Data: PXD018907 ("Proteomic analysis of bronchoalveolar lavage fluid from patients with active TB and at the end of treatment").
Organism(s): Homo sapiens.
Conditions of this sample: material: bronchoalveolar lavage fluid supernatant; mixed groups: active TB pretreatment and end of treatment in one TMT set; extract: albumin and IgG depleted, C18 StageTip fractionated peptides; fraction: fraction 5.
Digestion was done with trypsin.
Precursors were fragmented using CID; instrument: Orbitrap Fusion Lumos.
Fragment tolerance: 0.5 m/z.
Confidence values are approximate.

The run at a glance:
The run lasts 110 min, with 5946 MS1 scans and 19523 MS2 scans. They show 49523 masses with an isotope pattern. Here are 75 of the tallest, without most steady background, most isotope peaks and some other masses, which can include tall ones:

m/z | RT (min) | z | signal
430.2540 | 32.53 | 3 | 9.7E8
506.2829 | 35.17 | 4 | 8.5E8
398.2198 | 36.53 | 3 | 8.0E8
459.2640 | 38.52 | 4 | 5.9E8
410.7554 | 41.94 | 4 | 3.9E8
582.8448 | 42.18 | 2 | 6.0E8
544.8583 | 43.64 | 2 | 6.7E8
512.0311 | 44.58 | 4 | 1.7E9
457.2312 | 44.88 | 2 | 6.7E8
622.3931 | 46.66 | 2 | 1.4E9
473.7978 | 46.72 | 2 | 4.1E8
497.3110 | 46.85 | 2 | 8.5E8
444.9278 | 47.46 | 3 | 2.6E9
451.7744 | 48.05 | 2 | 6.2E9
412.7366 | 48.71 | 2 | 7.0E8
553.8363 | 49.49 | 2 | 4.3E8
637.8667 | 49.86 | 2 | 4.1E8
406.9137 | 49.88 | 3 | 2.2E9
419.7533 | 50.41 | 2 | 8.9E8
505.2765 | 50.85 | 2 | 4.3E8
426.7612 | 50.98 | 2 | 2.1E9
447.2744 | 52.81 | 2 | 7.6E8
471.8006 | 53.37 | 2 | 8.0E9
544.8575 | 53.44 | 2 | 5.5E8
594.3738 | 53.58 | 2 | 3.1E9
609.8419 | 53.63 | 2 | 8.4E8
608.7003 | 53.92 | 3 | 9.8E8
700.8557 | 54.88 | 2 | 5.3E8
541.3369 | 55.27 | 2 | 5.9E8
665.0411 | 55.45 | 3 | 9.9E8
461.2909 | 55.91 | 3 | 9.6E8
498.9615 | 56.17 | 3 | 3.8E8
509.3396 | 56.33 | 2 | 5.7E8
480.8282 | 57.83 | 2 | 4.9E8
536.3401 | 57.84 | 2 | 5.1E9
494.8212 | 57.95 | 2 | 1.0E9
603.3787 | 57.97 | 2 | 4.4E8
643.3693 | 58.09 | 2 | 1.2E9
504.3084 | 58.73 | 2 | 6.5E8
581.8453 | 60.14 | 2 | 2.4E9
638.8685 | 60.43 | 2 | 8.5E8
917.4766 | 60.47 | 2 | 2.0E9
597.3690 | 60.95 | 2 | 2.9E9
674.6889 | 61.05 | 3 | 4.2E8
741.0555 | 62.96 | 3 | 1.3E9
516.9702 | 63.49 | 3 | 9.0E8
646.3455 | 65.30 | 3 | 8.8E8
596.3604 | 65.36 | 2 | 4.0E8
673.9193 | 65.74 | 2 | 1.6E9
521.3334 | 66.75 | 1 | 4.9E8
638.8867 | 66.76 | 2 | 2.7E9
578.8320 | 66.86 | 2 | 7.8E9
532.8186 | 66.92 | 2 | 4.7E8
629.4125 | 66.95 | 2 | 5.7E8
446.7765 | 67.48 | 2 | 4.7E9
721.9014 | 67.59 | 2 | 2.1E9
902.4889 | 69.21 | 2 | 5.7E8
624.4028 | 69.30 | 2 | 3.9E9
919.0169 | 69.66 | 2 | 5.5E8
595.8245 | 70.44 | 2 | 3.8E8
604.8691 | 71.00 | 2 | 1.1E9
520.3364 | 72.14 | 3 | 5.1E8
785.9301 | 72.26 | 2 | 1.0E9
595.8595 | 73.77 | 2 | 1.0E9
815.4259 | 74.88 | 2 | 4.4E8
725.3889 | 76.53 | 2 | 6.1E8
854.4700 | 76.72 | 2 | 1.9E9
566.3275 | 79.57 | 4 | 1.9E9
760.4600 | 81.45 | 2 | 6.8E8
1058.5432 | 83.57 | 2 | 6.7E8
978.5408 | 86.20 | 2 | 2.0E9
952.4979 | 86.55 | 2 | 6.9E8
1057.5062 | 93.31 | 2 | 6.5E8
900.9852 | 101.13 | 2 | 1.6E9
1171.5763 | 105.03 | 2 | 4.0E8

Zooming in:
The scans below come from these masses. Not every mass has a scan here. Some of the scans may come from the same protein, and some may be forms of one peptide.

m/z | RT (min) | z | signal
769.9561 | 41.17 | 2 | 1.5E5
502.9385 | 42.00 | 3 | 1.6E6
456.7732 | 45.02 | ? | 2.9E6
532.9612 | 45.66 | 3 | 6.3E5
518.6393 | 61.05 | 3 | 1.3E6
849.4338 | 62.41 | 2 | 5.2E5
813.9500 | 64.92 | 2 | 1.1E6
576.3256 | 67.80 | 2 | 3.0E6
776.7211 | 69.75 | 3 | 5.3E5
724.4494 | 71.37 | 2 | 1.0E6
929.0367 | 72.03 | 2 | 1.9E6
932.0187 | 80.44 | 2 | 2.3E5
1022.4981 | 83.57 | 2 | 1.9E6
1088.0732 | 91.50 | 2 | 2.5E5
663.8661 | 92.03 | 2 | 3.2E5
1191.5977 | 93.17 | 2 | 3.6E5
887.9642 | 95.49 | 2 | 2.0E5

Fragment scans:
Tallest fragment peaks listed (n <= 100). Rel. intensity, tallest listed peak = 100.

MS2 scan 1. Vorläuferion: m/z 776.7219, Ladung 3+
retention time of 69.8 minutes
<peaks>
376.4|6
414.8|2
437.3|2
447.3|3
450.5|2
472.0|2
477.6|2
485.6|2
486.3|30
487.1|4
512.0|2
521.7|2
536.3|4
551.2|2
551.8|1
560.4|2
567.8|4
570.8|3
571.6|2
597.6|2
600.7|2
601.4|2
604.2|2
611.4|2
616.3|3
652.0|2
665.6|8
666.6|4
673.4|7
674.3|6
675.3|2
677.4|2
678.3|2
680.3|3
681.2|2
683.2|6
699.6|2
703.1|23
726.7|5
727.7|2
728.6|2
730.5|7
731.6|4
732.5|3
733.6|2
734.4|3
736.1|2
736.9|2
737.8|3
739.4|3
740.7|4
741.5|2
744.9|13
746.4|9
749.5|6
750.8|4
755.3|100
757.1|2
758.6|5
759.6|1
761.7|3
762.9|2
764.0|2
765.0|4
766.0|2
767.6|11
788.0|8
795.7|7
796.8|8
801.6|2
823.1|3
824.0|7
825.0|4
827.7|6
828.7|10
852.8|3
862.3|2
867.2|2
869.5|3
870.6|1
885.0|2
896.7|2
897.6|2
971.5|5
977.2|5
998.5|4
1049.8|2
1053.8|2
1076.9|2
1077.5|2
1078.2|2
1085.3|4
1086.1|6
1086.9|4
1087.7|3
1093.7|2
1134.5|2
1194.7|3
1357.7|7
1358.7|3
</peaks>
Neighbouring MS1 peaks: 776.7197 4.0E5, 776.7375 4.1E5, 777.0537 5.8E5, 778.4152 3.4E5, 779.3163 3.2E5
Best candidate: [+229.1629]-QRNPMDYPVEDAFC[+57.0215]K[+229.1629]
ID confidence: 99%
Other contenders: none found
From: Retinoic acid-induced protein 3 (GPRC5A, Q8NFJ5)
Fragment assignments: y1 at 376.4, a2 or b6 2+ at 486.3, y2 at 536.3, b8 2+ at 616.3, b9 2+ or y3-H2O at 665.6, b10 2+ at 730.5, b11 2+ at 788.0, y5 at 869.5, y5 isotope at 870.6, b6 at 971.5, y6 at 998.5, b7 at 1134.5, y8 at 1194.7, y9 at 1357.7, y9 isotope at 1358.7

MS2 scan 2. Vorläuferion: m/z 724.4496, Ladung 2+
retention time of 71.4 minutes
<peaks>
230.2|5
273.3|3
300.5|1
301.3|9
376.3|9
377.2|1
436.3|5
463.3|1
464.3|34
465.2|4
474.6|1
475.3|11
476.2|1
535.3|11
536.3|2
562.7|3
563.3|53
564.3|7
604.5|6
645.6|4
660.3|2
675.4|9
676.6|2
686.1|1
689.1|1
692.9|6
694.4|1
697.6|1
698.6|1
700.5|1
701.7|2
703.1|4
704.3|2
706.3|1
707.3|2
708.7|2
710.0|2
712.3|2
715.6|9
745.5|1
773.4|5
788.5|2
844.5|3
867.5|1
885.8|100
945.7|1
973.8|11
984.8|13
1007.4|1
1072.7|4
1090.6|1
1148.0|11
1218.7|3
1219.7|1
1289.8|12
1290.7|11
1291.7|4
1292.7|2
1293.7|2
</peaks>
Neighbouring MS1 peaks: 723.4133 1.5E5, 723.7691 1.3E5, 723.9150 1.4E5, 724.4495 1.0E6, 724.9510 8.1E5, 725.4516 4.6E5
Best candidate: [+229.1629]-AYVPIAQ[+0.9840]VK[+229.1629]
ID confidence: 99%
Other contenders: none found
From: Transmembrane glycoprotein NMB (GPNMB, Q14956)
Fragment assignments: a1 at 273.3, b1 at 301.3, y1 at 376.3, y1 isotope at 377.2, a2 at 436.3, b2 at 464.3, b2 isotope at 465.2, y2 at 475.3, y2 isotope at 476.2, a3 at 535.3, b3 at 563.3, b3 isotope at 564.3, y3 at 604.5, y4 at 675.4, y4 isotope at 676.6, p-H2O 2+ at 715.6, b5 at 773.4, y5 at 788.5, b6 at 844.5, y6 at 885.8, b7 at 973.8, y7 at 984.8, b8 at 1072.7, y8 at 1148.0

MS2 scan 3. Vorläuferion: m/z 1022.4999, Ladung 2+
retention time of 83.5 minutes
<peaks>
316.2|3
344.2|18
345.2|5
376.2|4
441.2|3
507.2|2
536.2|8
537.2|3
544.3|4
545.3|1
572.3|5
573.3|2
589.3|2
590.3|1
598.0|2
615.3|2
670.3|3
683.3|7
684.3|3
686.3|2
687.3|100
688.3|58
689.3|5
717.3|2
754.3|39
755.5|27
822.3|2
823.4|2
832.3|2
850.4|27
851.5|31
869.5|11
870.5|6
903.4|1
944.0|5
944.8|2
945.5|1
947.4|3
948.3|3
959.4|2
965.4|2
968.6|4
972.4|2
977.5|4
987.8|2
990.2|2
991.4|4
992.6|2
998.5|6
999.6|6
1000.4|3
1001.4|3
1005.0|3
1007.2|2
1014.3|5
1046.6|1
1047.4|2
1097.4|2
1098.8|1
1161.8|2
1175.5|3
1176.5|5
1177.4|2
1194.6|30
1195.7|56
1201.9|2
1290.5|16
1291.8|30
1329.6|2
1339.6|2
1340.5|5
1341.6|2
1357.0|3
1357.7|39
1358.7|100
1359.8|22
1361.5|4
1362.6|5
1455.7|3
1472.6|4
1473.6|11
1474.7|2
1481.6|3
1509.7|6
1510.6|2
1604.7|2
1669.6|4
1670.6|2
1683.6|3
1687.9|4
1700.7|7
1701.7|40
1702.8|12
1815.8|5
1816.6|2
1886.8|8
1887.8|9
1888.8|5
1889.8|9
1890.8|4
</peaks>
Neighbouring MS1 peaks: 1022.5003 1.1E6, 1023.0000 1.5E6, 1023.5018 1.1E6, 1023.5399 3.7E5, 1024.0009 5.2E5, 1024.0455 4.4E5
Compared with scan 1, this peptide measures about 284.16 Da lighter. Recurring here: that scan's y1, y2, y5, y6, y8 and y9. Shifted by that mass: scan 1's b6 to 687.3 (b4 here), b7 to 850.4 (b5 here).
Best candidate: [+229.1629]-NPMDYPVEDAFC[+57.0215]K[+229.1629]
ID confidence: 99%
Other contenders: none found
From: Retinoic acid-induced protein 3 (GPRC5A, Q8NFJ5)
Fragment assignments: a1 at 316.2, b1 at 344.2, y1 at 376.2, b2 at 441.2, y2 at 536.2, y2 isotope at 537.2, a3 at 544.3, b3 at 572.3, b3 isotope at 573.3, b4-NH3 at 670.3, y3 at 683.3, y3 isotope at 684.3, b4 at 687.3, b4 isotope at 688.3, y4 at 754.3, a5 at 822.3, b5-H2O at 832.3, b5 at 850.4, y5 at 869.5, y5 isotope at 870.5, b6 at 947.4, y6 at 998.5, b7 at 1046.6, b8 at 1175.5, y8-H2O at 1176.5, y8-H2O isotope at 1177.4, y8 at 1194.6, b9 at 1290.5, y9-H2O at 1339.6, y9-NH3 at 1340.5, y9-NH3 isotope at 1341.6, y9 at 1357.7, b10 at 1361.5, y10-NH3 at 1455.7, y10 at 1472.6, y12 at 1700.7

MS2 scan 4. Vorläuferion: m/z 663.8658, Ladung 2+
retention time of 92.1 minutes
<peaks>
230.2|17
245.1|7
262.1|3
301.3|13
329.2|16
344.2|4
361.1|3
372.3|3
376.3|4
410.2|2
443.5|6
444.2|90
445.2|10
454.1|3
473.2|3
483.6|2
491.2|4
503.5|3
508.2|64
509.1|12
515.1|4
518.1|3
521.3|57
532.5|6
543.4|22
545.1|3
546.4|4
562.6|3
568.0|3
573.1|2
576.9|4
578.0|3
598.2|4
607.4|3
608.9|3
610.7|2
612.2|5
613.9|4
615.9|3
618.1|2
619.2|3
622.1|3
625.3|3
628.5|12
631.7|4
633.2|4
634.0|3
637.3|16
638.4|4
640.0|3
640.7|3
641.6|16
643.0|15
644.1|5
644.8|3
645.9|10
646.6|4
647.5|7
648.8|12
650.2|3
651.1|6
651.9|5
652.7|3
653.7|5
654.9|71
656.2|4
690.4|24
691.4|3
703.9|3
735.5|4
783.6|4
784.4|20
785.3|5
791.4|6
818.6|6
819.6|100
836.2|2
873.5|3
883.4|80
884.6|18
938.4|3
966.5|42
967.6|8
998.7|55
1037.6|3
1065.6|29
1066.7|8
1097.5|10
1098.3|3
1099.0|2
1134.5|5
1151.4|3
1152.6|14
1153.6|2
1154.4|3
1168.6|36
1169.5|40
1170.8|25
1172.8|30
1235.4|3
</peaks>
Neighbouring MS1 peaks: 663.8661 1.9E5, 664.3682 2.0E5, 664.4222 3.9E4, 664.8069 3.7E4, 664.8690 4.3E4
Best candidate: [+229.1629]-VDVFEFVSR
ID confidence: 99%
Other contenders: none found
From: Receptor-type tyrosine-protein phosphatase epsilon (PTPRE, P23469)
Fragment assignments: y2-NH3 at 245.1, y2 at 262.1, a1 at 301.3, b1 at 329.2, y3-NH3 at 344.2, y3 at 361.1, b2 at 444.2, b2 isotope at 445.2, y4 at 508.2, y4 isotope at 509.1, b3 at 543.4, y5 at 637.3, y5 isotope at 638.4, p-H2O 2+ at 654.9, b4 at 690.4, b4 isotope at 691.4, y6 at 784.4, y6 isotope at 785.3, a5 at 791.4, b5 at 819.6, y7 at 883.4, y7 isotope at 884.6, b6 at 966.5, b6 isotope at 967.6, y8 at 998.7, a7 at 1037.6, b7 at 1065.6, b7 isotope at 1066.7, b8 at 1152.6, b8 isotope at 1153.6

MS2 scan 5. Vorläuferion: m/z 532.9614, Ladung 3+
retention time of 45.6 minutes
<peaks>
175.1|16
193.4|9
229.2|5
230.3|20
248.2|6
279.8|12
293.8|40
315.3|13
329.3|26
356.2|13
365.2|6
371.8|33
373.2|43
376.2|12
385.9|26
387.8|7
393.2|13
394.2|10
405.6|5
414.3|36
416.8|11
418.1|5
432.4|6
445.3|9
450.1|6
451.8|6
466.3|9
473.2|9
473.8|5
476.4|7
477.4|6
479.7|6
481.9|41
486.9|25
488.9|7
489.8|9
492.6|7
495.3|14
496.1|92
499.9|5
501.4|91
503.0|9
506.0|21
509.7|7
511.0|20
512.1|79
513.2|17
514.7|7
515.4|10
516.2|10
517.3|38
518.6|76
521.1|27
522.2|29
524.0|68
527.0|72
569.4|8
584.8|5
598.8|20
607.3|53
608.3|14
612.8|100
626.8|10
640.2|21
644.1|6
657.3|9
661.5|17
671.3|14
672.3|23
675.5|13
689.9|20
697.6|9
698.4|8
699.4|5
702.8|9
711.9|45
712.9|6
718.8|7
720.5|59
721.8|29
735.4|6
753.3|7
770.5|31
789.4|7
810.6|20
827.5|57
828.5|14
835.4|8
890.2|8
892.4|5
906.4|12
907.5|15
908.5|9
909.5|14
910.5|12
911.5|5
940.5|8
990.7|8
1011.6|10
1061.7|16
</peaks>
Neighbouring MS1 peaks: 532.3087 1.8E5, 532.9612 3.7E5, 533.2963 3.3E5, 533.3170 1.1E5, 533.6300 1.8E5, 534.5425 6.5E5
Best candidate: [+229.1629]-RAEAIGYAYPTR
ID confidence: 99%
Other contenders: none found
From: UPF0764 protein C16orf89 (C16orf89, Q6UX73)
Fragment assignments: y1 at 175.1, b2 2+ at 229.2, b3 2+ at 293.8, b4 2+ at 329.3, y3-NH3 at 356.2, y3 at 373.2, y6 2+ or b5 2+ at 385.9, y7 2+ or b6 2+ at 414.3, b7-H2O 2+ at 486.9, b7 2+ at 496.1, p-H2O 3+ at 527.0, b3-NH3 at 569.4, y5 at 607.3, y5 isotope at 608.3, b9 2+ at 612.8, b4 at 657.3, b10 2+ at 661.5, b11-H2O 2+ at 702.8, b11 2+ at 711.9, b5 or y6 at 770.5, b6 or y7 at 827.5, y8 at 940.5, b7 at 990.7, y9 at 1011.6, b8 at 1061.7

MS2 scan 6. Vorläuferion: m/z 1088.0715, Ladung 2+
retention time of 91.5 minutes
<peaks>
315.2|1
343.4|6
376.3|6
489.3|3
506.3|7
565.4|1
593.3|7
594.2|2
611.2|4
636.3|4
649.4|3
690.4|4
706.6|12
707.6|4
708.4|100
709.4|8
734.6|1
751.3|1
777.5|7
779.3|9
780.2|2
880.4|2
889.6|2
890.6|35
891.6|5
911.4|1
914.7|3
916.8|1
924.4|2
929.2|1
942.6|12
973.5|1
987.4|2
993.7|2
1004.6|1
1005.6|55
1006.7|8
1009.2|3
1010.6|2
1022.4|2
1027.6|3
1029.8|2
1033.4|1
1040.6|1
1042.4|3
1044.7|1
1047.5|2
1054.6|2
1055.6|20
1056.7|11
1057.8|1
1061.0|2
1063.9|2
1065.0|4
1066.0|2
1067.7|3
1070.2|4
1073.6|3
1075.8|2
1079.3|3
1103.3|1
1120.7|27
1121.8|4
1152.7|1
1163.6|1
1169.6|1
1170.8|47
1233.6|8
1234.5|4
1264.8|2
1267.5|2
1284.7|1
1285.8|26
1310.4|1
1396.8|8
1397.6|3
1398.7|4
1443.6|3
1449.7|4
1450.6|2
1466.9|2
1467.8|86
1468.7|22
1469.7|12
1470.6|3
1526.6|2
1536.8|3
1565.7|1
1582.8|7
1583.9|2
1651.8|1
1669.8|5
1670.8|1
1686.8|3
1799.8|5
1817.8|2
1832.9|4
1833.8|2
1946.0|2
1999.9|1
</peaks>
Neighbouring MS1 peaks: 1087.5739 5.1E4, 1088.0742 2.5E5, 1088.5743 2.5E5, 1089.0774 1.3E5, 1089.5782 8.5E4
Best candidate: [+229.1629]-LYSN[+0.9840]AYLN[+0.9840]DLAGC[+57.0215]IK[+229.1629]
ID confidence: 99%
Other contenders: none found
From: Aldehyde dehydrogenase 1A1 (ALDH1A1, P00352)
Fragment assignments: b1 at 343.4, y1 at 376.3, y2 at 489.3, b2 at 506.3, b3 at 593.3, b3 isotope at 594.2, y3 at 649.4, b4-H2O at 690.4, y4 at 706.6, y4 isotope at 707.6, b4 at 708.4, b4 isotope at 709.4, y5 at 777.5, b5 at 779.3, b5 isotope at 780.2, y6 at 890.6, y6 isotope at 891.6, a6 at 914.7, b6 at 942.6, y7 at 1005.6, y7 isotope at 1006.7, a7 at 1027.6, b7 at 1055.6, b7 isotope at 1056.7, p-H2O 2+ at 1079.3, y8 at 1120.7, y8 isotope at 1121.8, b8 at 1170.8, y9 at 1233.6, y9 isotope at 1234.5, b9 at 1285.8, y10 at 1396.8, y10 isotope at 1397.6, b10 at 1398.7, y11-H2O at 1449.7, y11-H2O isotope at 1450.6, y11 at 1467.8, y11 isotope at 1468.7, b12 at 1526.6, y12 at 1582.8, y12 isotope at 1583.9, b13 at 1686.8, b14 at 1799.8, y14 at 1832.9, y14 isotope at 1833.8

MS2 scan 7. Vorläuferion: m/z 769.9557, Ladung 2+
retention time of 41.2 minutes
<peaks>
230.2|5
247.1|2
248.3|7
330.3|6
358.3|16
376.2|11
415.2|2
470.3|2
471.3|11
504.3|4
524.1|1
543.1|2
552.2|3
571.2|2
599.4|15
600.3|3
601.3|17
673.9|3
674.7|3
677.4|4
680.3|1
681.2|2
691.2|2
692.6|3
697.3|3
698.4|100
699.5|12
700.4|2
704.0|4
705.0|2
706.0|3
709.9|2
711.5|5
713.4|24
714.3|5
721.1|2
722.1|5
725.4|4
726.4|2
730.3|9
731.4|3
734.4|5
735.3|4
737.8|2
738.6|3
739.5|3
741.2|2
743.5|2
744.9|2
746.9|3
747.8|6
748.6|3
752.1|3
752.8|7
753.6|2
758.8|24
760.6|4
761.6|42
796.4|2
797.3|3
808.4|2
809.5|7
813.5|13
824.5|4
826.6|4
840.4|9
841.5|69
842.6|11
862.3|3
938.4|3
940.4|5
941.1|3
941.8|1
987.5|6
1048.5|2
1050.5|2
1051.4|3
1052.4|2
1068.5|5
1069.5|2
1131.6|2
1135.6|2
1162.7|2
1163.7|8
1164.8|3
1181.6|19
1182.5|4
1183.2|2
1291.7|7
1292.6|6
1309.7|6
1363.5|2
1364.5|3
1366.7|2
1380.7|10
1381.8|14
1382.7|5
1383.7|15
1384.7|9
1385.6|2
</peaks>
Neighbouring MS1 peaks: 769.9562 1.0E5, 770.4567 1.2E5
Best candidate: [+229.1629]-QLQNQPPQK[+229.1629]
ID confidence: 99%
Other contenders: none found
From: Retinoic acid-induced protein 3 (GPRC5A, Q8NFJ5)
Fragment assignments: a1 at 330.3, b1 at 358.3, y1 at 376.2, b2 at 471.3, y2 at 504.3, b3 at 599.4, b3 isotope at 600.3, y3 at 601.3, y4 at 698.4, y4 isotope at 699.5, b4 at 713.4, b4 isotope at 714.3, y5-NH3 at 809.5, a5 at 813.5, y5 at 826.6, b5 at 841.5, b5 isotope at 842.6, b6 at 938.4, y7 at 1068.5, y7 isotope at 1069.5, b8 at 1163.7, b8 isotope at 1164.8, y8 at 1181.6, y8 isotope at 1182.5

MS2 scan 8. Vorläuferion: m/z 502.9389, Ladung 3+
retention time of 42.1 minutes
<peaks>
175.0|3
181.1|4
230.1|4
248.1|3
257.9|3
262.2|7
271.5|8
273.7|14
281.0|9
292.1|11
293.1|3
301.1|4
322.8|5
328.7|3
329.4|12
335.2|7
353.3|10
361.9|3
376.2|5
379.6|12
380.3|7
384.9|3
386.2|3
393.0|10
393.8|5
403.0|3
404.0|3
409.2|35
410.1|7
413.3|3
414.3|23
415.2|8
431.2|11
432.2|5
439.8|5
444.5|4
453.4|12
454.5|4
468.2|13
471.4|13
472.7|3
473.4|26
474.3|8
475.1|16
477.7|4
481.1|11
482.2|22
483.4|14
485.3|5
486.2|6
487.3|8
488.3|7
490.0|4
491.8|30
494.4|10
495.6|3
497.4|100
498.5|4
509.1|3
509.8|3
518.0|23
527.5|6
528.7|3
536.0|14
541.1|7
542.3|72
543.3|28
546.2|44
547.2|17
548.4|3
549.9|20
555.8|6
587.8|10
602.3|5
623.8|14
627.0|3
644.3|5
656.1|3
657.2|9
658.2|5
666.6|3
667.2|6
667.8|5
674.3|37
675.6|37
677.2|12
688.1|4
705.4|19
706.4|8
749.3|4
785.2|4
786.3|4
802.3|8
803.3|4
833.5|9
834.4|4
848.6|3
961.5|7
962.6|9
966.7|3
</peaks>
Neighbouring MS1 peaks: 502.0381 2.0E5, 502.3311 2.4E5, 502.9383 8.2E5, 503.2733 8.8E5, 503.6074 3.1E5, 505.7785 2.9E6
Best candidate: [+229.1629]-AIQYQQHFSR
ID confidence: 99%
Other contenders: none found
From: UPF0764 protein C16orf89 (C16orf89, Q6UX73)
Fragment assignments: y1 at 175.0, y2 at 262.2, y4 2+ at 273.7, b1 at 301.1, y3 at 409.2, y3 isotope at 410.1, b2 at 414.3, b2 isotope at 415.2, b6 2+ at 481.1, b3 at 542.3, b3 isotope at 543.3, y4 at 546.2, b7 2+ at 549.9, b8 2+ at 623.8, y5-NH3 at 657.2, y5 at 674.3, b4 at 705.4, b4 isotope at 706.4, y6 at 802.3, y6 isotope at 803.3, b5 at 833.5, b5 isotope at 834.4, b6 at 961.5

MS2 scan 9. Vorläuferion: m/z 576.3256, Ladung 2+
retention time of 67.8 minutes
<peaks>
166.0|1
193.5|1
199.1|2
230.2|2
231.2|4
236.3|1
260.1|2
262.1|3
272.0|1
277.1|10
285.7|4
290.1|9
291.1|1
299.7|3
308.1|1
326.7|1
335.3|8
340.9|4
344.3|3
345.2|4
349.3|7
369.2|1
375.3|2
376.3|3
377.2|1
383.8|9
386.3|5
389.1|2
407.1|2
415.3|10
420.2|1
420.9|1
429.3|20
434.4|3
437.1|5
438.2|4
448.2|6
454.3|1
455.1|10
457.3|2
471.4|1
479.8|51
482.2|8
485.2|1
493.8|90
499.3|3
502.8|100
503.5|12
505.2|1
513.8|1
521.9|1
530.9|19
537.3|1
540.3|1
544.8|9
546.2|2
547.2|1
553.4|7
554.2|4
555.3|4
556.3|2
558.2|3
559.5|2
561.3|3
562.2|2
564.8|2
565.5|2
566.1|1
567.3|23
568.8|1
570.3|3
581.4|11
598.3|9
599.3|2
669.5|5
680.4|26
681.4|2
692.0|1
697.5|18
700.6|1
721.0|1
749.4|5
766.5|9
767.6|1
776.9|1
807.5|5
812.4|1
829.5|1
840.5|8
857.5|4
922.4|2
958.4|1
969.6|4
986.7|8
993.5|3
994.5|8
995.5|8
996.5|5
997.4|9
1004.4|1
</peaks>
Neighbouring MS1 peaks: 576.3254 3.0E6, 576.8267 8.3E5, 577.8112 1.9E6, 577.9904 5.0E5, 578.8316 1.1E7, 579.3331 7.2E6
Best candidate: [+229.1629]-RLVVC[+57.0215]EF
ID confidence: 90%
Other contenders: none found
From: Pulmonary surfactant-associated protein D (SFTPD, P35247)
Fragment assignments: y2-H2O at 277.1, b1 at 386.3, b5 2+ at 429.3, y3-H2O at 437.1, y3 at 455.1, b6 2+ at 493.8, b2 at 499.3, p-H2O 2+ at 567.3, a3 at 570.3, b3-NH3 at 581.4, b3 at 598.3, b3 isotope at 599.3, a4 at 669.5, b4-NH3 at 680.4, b4-NH3 isotope at 681.4, b4 at 697.5, y6 at 766.5, y6 isotope at 767.6, b5-NH3 at 840.5, b5 at 857.5, b6-NH3 at 969.6, b6 at 986.7

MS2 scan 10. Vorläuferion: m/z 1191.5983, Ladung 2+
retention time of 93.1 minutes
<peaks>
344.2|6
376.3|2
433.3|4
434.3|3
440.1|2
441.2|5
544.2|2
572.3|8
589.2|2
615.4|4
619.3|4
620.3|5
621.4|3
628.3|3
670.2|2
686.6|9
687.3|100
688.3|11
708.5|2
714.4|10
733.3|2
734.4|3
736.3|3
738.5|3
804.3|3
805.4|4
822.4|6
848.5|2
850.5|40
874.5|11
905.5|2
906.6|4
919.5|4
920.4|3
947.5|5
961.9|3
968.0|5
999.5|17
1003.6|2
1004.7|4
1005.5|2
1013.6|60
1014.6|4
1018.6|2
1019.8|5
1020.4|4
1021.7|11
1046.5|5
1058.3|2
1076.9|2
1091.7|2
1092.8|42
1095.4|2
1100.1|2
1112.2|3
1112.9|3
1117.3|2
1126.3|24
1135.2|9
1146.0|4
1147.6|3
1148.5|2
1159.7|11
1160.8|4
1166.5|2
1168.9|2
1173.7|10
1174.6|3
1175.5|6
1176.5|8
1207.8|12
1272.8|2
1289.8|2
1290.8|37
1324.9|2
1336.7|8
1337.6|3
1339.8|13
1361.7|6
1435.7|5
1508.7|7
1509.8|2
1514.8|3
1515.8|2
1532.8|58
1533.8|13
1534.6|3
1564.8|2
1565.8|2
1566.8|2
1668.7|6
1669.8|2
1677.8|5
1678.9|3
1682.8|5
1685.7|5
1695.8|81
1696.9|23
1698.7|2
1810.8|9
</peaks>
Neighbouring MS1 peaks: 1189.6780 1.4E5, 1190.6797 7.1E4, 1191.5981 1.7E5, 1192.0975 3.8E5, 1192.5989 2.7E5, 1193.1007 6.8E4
Relative to scan 3, the neutral mass is about 338.20 Da heavier. Recurring here: scan 3's b3, b4, b5, b6, b7, b8, b9 and b10. Shifted by that mass: that scan's y1 to 714.4 (y4 here), y2 to 874.5 (y5 here), y3 to 1021.7 (y6 here), y4 to 1092.8 (y7 here), y5 to 1207.8 (y8 here).
Best candidate: [+229.1629]-NPMDYPVEDAFC[+57.0215]K[+229.1629]PQL
ID confidence: 99%
Other contenders: none found
From: Retinoic acid-induced protein 3 (GPRC5A, Q8NFJ5)
Fragment assignments: b1 at 344.2, b2 at 441.2, b3 at 572.3, b4 at 687.3, b4 isotope at 688.3, y4 at 714.4, a5 at 822.4, b5 at 850.5, y5 at 874.5, a6 at 919.5, b6 at 947.5, b13 2+ at 1013.6, y6 at 1021.7, b7 at 1046.5, y7 at 1092.8, b15 2+ at 1126.3, a8 at 1147.6, b8 at 1175.5, y8 at 1207.8, b9 at 1290.8, y9 at 1336.7, y9 isotope at 1337.6, b10 at 1361.7, y10 at 1435.7, b11 at 1508.7, b11 isotope at 1509.8, y11-H2O at 1514.8, y11 at 1532.8, y11 isotope at 1533.8, b12 at 1668.7, b12 isotope at 1669.8, y12-H2O at 1677.8, y12 at 1695.8, y12 isotope at 1696.9, y13 at 1810.8

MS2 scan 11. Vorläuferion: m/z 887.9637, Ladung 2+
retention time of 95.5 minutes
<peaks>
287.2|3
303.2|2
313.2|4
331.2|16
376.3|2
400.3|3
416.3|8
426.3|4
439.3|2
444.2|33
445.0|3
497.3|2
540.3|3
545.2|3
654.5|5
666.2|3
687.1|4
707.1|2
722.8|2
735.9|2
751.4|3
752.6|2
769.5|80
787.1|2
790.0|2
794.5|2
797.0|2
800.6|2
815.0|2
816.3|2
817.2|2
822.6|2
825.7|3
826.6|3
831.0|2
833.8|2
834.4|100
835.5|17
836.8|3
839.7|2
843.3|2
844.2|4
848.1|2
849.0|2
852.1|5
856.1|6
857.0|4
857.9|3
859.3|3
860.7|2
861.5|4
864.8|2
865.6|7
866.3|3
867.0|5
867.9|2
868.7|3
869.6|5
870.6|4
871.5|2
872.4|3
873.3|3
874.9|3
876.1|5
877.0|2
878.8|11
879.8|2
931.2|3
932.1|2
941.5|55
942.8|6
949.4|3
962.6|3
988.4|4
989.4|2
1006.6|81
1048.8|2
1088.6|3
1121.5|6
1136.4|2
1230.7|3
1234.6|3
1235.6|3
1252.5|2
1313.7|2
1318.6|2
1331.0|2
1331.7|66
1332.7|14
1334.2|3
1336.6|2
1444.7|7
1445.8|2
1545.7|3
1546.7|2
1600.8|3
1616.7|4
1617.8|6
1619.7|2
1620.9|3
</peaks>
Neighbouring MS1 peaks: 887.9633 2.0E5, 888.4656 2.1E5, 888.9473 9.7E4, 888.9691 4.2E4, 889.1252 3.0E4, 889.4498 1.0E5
Best candidate: [+229.1629]-TIPIDGN[+0.9840]FFTYTR
ID confidence: 99%
Other contenders: none found
From: Aldehyde dehydrogenase 1A1 (ALDH1A1, P00352)
Fragment assignments: a1 at 303.2, b1 at 331.2, a2 at 416.3, b2-H2O at 426.3, y3 at 439.3, b2 at 444.2, b2 isotope at 445.0, y4 at 540.3, b4 at 654.5, b5 at 769.5, y6-H2O at 816.3, b6 at 826.6, y6 at 834.4, y6 isotope at 835.5, p-H2O 2+ at 878.8, b7 at 941.5, y7 at 949.4, y8 at 1006.6, b8 at 1088.6, y9 at 1121.5, y10 at 1234.6, b9 at 1235.6, y11-H2O at 1313.7, y11 at 1331.7, y11 isotope at 1332.7, y12 at 1444.7, y12 isotope at 1445.8, b12 at 1600.8

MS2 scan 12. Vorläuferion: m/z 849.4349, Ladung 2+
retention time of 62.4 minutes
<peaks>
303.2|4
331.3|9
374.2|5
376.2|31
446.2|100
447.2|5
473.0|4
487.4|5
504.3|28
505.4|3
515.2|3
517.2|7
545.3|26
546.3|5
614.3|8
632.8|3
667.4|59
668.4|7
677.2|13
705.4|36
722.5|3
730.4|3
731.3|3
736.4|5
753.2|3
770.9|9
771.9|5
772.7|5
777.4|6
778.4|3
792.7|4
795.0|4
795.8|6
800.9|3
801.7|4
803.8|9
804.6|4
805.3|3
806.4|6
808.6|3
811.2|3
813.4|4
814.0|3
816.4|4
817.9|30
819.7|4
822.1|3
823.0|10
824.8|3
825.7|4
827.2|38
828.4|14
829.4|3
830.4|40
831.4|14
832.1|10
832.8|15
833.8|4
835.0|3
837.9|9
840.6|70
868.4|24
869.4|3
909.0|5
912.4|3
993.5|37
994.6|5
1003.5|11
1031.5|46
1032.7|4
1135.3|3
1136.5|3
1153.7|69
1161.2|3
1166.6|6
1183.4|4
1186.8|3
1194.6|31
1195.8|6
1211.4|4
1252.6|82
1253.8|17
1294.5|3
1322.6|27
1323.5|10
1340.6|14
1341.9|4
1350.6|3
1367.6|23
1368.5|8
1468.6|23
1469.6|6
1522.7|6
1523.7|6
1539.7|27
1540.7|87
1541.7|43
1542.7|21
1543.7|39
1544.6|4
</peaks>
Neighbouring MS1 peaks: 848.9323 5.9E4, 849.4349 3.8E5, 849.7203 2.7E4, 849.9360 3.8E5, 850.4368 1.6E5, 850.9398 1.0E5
Best candidate: [+229.1629]-TDVC[+57.0215]YYYQK[+229.1629]
ID confidence: 99%
Other contenders: none found
From: Beta-galactoside alpha-2,6-sialyltransferase 1 (ST6GAL1, P15907)
Fragment assignments: a1 at 303.2, b1 at 331.3, y1 at 376.2, b2 at 446.2, b2 isotope at 447.2, y2-NH3 at 487.4, y2 at 504.3, y2 isotope at 505.4, a3 at 517.2, b3 at 545.3, b3 isotope at 546.3, y3 at 667.4, y3 isotope at 668.4, b4 at 705.4, y4-NH3 at 813.4, y4 at 830.4, y4 isotope at 831.4, p-H2O 2+ at 840.6, b5 at 868.4, b5 isotope at 869.4, y5 at 993.5, y5 isotope at 994.6, a6 at 1003.5, b6 at 1031.5, b6 isotope at 1032.7, y6-NH3 at 1136.5, y6 at 1153.7, b7 at 1194.6, y7 at 1252.6, y7 isotope at 1253.8, a8 at 1294.5, b8 at 1322.6, b8 isotope at 1323.5, y8-NH3 at 1350.6, y8 at 1367.6, y8 isotope at 1368.5

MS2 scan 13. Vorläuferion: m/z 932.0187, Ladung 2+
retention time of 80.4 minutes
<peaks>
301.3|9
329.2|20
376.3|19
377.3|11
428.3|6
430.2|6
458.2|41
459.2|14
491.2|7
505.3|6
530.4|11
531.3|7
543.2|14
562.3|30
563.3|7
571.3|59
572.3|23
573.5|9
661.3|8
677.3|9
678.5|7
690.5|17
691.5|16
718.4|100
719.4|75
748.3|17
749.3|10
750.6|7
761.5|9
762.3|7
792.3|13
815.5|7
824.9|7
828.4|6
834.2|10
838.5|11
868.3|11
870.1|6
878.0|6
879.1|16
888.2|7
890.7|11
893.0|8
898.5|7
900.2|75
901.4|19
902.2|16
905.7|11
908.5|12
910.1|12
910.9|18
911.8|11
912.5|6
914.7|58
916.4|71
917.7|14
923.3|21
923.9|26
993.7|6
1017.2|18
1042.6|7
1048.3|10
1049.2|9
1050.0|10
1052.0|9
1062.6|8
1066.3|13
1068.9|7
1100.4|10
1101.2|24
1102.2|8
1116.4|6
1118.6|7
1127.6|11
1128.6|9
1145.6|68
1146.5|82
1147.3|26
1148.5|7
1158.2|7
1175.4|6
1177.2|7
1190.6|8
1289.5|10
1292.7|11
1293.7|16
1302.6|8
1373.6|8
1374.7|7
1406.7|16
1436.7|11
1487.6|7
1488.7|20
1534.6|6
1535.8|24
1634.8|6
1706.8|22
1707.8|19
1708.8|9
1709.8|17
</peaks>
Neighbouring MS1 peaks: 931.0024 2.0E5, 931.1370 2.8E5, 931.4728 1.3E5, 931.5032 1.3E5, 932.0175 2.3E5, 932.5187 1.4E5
Best candidate: [+229.1629]-VELFPN[+0.9840]GQSVGEK[+229.1629]
ID confidence: 55%
Other contenders: [+229.1629]-VELFPNGQ[+0.9840]SVGEK[+229.1629], probability 30%
From: Pulmonary surfactant-associated protein D (SFTPD, P35247)
Fragment assignments for the first candidate: a1 at 301.3, b1 at 329.2, y1 at 376.3, a2 at 430.2, b2 at 458.2, b2 isotope at 459.2, y2 at 505.3, a3 at 543.2, y3 at 562.3, y3 isotope at 563.3, b3 at 571.3, b3 isotope at 572.3, y4 at 661.3, a4 at 690.5, b4 at 718.4, y5 at 748.3, y5 isotope at 749.3, b5 at 815.5, b6-H2O at 912.5, y7-NH3 at 916.4, y9 at 1145.6, y10 at 1292.7, b12 at 1487.6, y12 at 1534.6

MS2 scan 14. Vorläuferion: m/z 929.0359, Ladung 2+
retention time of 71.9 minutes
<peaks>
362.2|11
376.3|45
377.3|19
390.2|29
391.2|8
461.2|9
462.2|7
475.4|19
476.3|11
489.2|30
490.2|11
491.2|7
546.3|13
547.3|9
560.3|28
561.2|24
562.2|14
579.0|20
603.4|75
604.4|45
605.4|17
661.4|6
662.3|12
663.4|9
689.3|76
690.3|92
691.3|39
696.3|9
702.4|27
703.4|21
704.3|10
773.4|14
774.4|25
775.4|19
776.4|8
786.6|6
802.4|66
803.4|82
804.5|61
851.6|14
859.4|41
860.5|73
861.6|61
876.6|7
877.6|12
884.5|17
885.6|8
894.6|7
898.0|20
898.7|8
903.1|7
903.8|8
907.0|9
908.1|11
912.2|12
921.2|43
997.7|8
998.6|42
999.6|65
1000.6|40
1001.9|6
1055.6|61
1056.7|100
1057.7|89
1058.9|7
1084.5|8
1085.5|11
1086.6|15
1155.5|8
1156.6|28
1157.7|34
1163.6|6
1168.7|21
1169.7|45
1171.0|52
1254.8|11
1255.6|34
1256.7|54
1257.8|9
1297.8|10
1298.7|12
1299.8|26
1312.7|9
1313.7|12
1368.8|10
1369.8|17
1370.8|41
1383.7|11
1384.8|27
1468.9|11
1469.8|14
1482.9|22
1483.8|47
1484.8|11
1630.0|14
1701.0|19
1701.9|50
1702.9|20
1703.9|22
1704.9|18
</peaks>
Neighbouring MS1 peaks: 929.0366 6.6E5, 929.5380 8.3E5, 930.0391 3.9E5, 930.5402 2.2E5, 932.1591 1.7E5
Best candidate: [+229.1629]-C[+57.0215]VAELGPQAVGAVK[+229.1629]
ID confidence: 99%
Other contenders: none found
From: Secretoglobin family 3A member 1 (SCGB3A1, Q96QR1)
Fragment assignments: a1 at 362.2, y1 at 376.3, b1 at 390.2, b1 isotope at 391.2, a2 at 461.2, y2 at 475.4, b2 at 489.2, b2 isotope at 490.2, y3 at 546.3, b3 at 560.3, y4 at 603.4, a4 at 661.4, b4 at 689.3, y5 at 702.4, y6 at 773.4, a5 at 774.4, b5 at 802.4, b6 at 859.4, y7-NH3 at 884.5, y7-NH3 isotope at 885.6, y8 at 998.6, y9 at 1055.6, b8 at 1084.5, b9 at 1155.5, y10 at 1168.7, y11 at 1297.8, y12 at 1368.8

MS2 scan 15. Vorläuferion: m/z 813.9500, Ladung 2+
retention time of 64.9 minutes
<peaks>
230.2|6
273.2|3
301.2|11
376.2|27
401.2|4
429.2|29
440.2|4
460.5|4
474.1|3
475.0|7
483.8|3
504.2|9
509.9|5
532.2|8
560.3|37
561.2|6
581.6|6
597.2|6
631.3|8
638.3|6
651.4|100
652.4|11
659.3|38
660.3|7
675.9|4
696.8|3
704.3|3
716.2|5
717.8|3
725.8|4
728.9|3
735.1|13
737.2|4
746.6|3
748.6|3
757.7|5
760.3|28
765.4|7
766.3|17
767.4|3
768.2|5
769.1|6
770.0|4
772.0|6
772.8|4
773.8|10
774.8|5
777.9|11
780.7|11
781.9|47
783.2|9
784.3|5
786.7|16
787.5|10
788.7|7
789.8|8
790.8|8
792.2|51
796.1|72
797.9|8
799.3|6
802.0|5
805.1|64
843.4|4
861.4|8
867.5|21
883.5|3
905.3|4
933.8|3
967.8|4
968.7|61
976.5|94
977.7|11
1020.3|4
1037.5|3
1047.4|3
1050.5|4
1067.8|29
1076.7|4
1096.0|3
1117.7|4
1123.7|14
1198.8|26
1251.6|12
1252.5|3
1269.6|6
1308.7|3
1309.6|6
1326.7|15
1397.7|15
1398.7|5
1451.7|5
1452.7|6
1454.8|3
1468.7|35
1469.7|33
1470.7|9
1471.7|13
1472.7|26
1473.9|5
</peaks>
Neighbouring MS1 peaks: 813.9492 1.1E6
Best candidate: [+229.1629]-AQMVTTDFQK[+229.1629]
ID confidence: 99%
Other contenders: none found
From: Proteasome subunit beta type-3 (PSMB3, P49720)
Fragment assignments: a1 at 273.2, b1 at 301.2, y1 at 376.2, a2 at 401.2, b2 at 429.2, y2 at 504.2, a3 at 532.2, b3 at 560.3, b3 isotope at 561.2, a4 at 631.3, y3 at 651.4, y3 isotope at 652.4, b4 at 659.3, b4 isotope at 660.3, b5 at 760.3, y4 at 766.3, y4 isotope at 767.4, p-H2O 2+ at 805.1, b6-H2O at 843.4, b6 at 861.4, y5 at 867.5, y6 at 968.7, b7 at 976.5, b7 isotope at 977.7, y7-NH3 at 1050.5, b8 at 1123.7, b9 at 1251.6, b9 isotope at 1252.5, y9-H2O at 1308.7, y9-NH3 at 1309.6, y9 at 1326.7

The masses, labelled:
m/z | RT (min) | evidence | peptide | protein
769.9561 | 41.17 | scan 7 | [+229.1629]-QLQNQPPQK[+229.1629] | GPRC5A
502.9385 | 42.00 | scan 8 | [+229.1629]-AIQYQQHFSR | C16orf89
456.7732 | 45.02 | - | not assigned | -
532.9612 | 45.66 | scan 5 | [+229.1629]-RAEAIGYAYPTR | C16orf89
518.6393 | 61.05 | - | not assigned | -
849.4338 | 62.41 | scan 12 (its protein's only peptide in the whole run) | [+229.1629]-TDVC[+57.0215]YYYQK[+229.1629] | ST6GAL1 (rests on one peptide)
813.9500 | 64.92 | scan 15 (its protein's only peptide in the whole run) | [+229.1629]-AQMVTTDFQK[+229.1629] | PSMB3 (rests on one peptide)
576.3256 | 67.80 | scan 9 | [+229.1629]-RLVVC[+57.0215]EF | SFTPD
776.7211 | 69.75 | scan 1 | [+229.1629]-QRNPMDYPVEDAFC[+57.0215]K[+229.1629] | GPRC5A
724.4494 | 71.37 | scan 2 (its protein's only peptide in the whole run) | [+229.1629]-AYVPIAQ[+0.9840]VK[+229.1629] | GPNMB (rests on one peptide)
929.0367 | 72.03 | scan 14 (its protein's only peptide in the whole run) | [+229.1629]-C[+57.0215]VAELGPQAVGAVK[+229.1629] | SCGB3A1 (rests on one peptide)
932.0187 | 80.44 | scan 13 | [+229.1629]-VELFPN[+0.9840]GQSVGEK[+229.1629] (site uncertain) | SFTPD
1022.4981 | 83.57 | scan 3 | [+229.1629]-NPMDYPVEDAFC[+57.0215]K[+229.1629] | GPRC5A
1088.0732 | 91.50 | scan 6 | [+229.1629]-LYSN[+0.9840]AYLN[+0.9840]DLAGC[+57.0215]IK[+229.1629] | ALDH1A1
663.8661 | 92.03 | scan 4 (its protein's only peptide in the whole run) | [+229.1629]-VDVFEFVSR | PTPRE (rests on one peptide)
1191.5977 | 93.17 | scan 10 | [+229.1629]-NPMDYPVEDAFC[+57.0215]K[+229.1629]PQL | GPRC5A
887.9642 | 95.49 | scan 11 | [+229.1629]-TIPIDGN[+0.9840]FFTYTR | ALDH1A1

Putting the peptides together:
- Scans 1, 3, 7 and 10: 4 peptides of Retinoic acid-induced protein 3 (GPRC5A, Q8NFJ5). These scans cover residues 271-288 and 325-333 of its 357 residues.
- Scans 5 and 8: 2 peptides of UPF0764 protein C16orf89 (C16orf89, Q6UX73). These scans cover residues 237-248 and 299-308 of its 402 residues.
- Scans 6 and 11: 2 peptides of Aldehyde dehydrogenase 1A1 (ALDH1A1, P00352). These scans cover residues 114-128 and 144-156 of its 501 residues.
- Scans 9 and 13: 2 peptides of Pulmonary surfactant-associated protein D (SFTPD, P35247). These scans cover residues 251-263 and 369-375 of its 375 residues.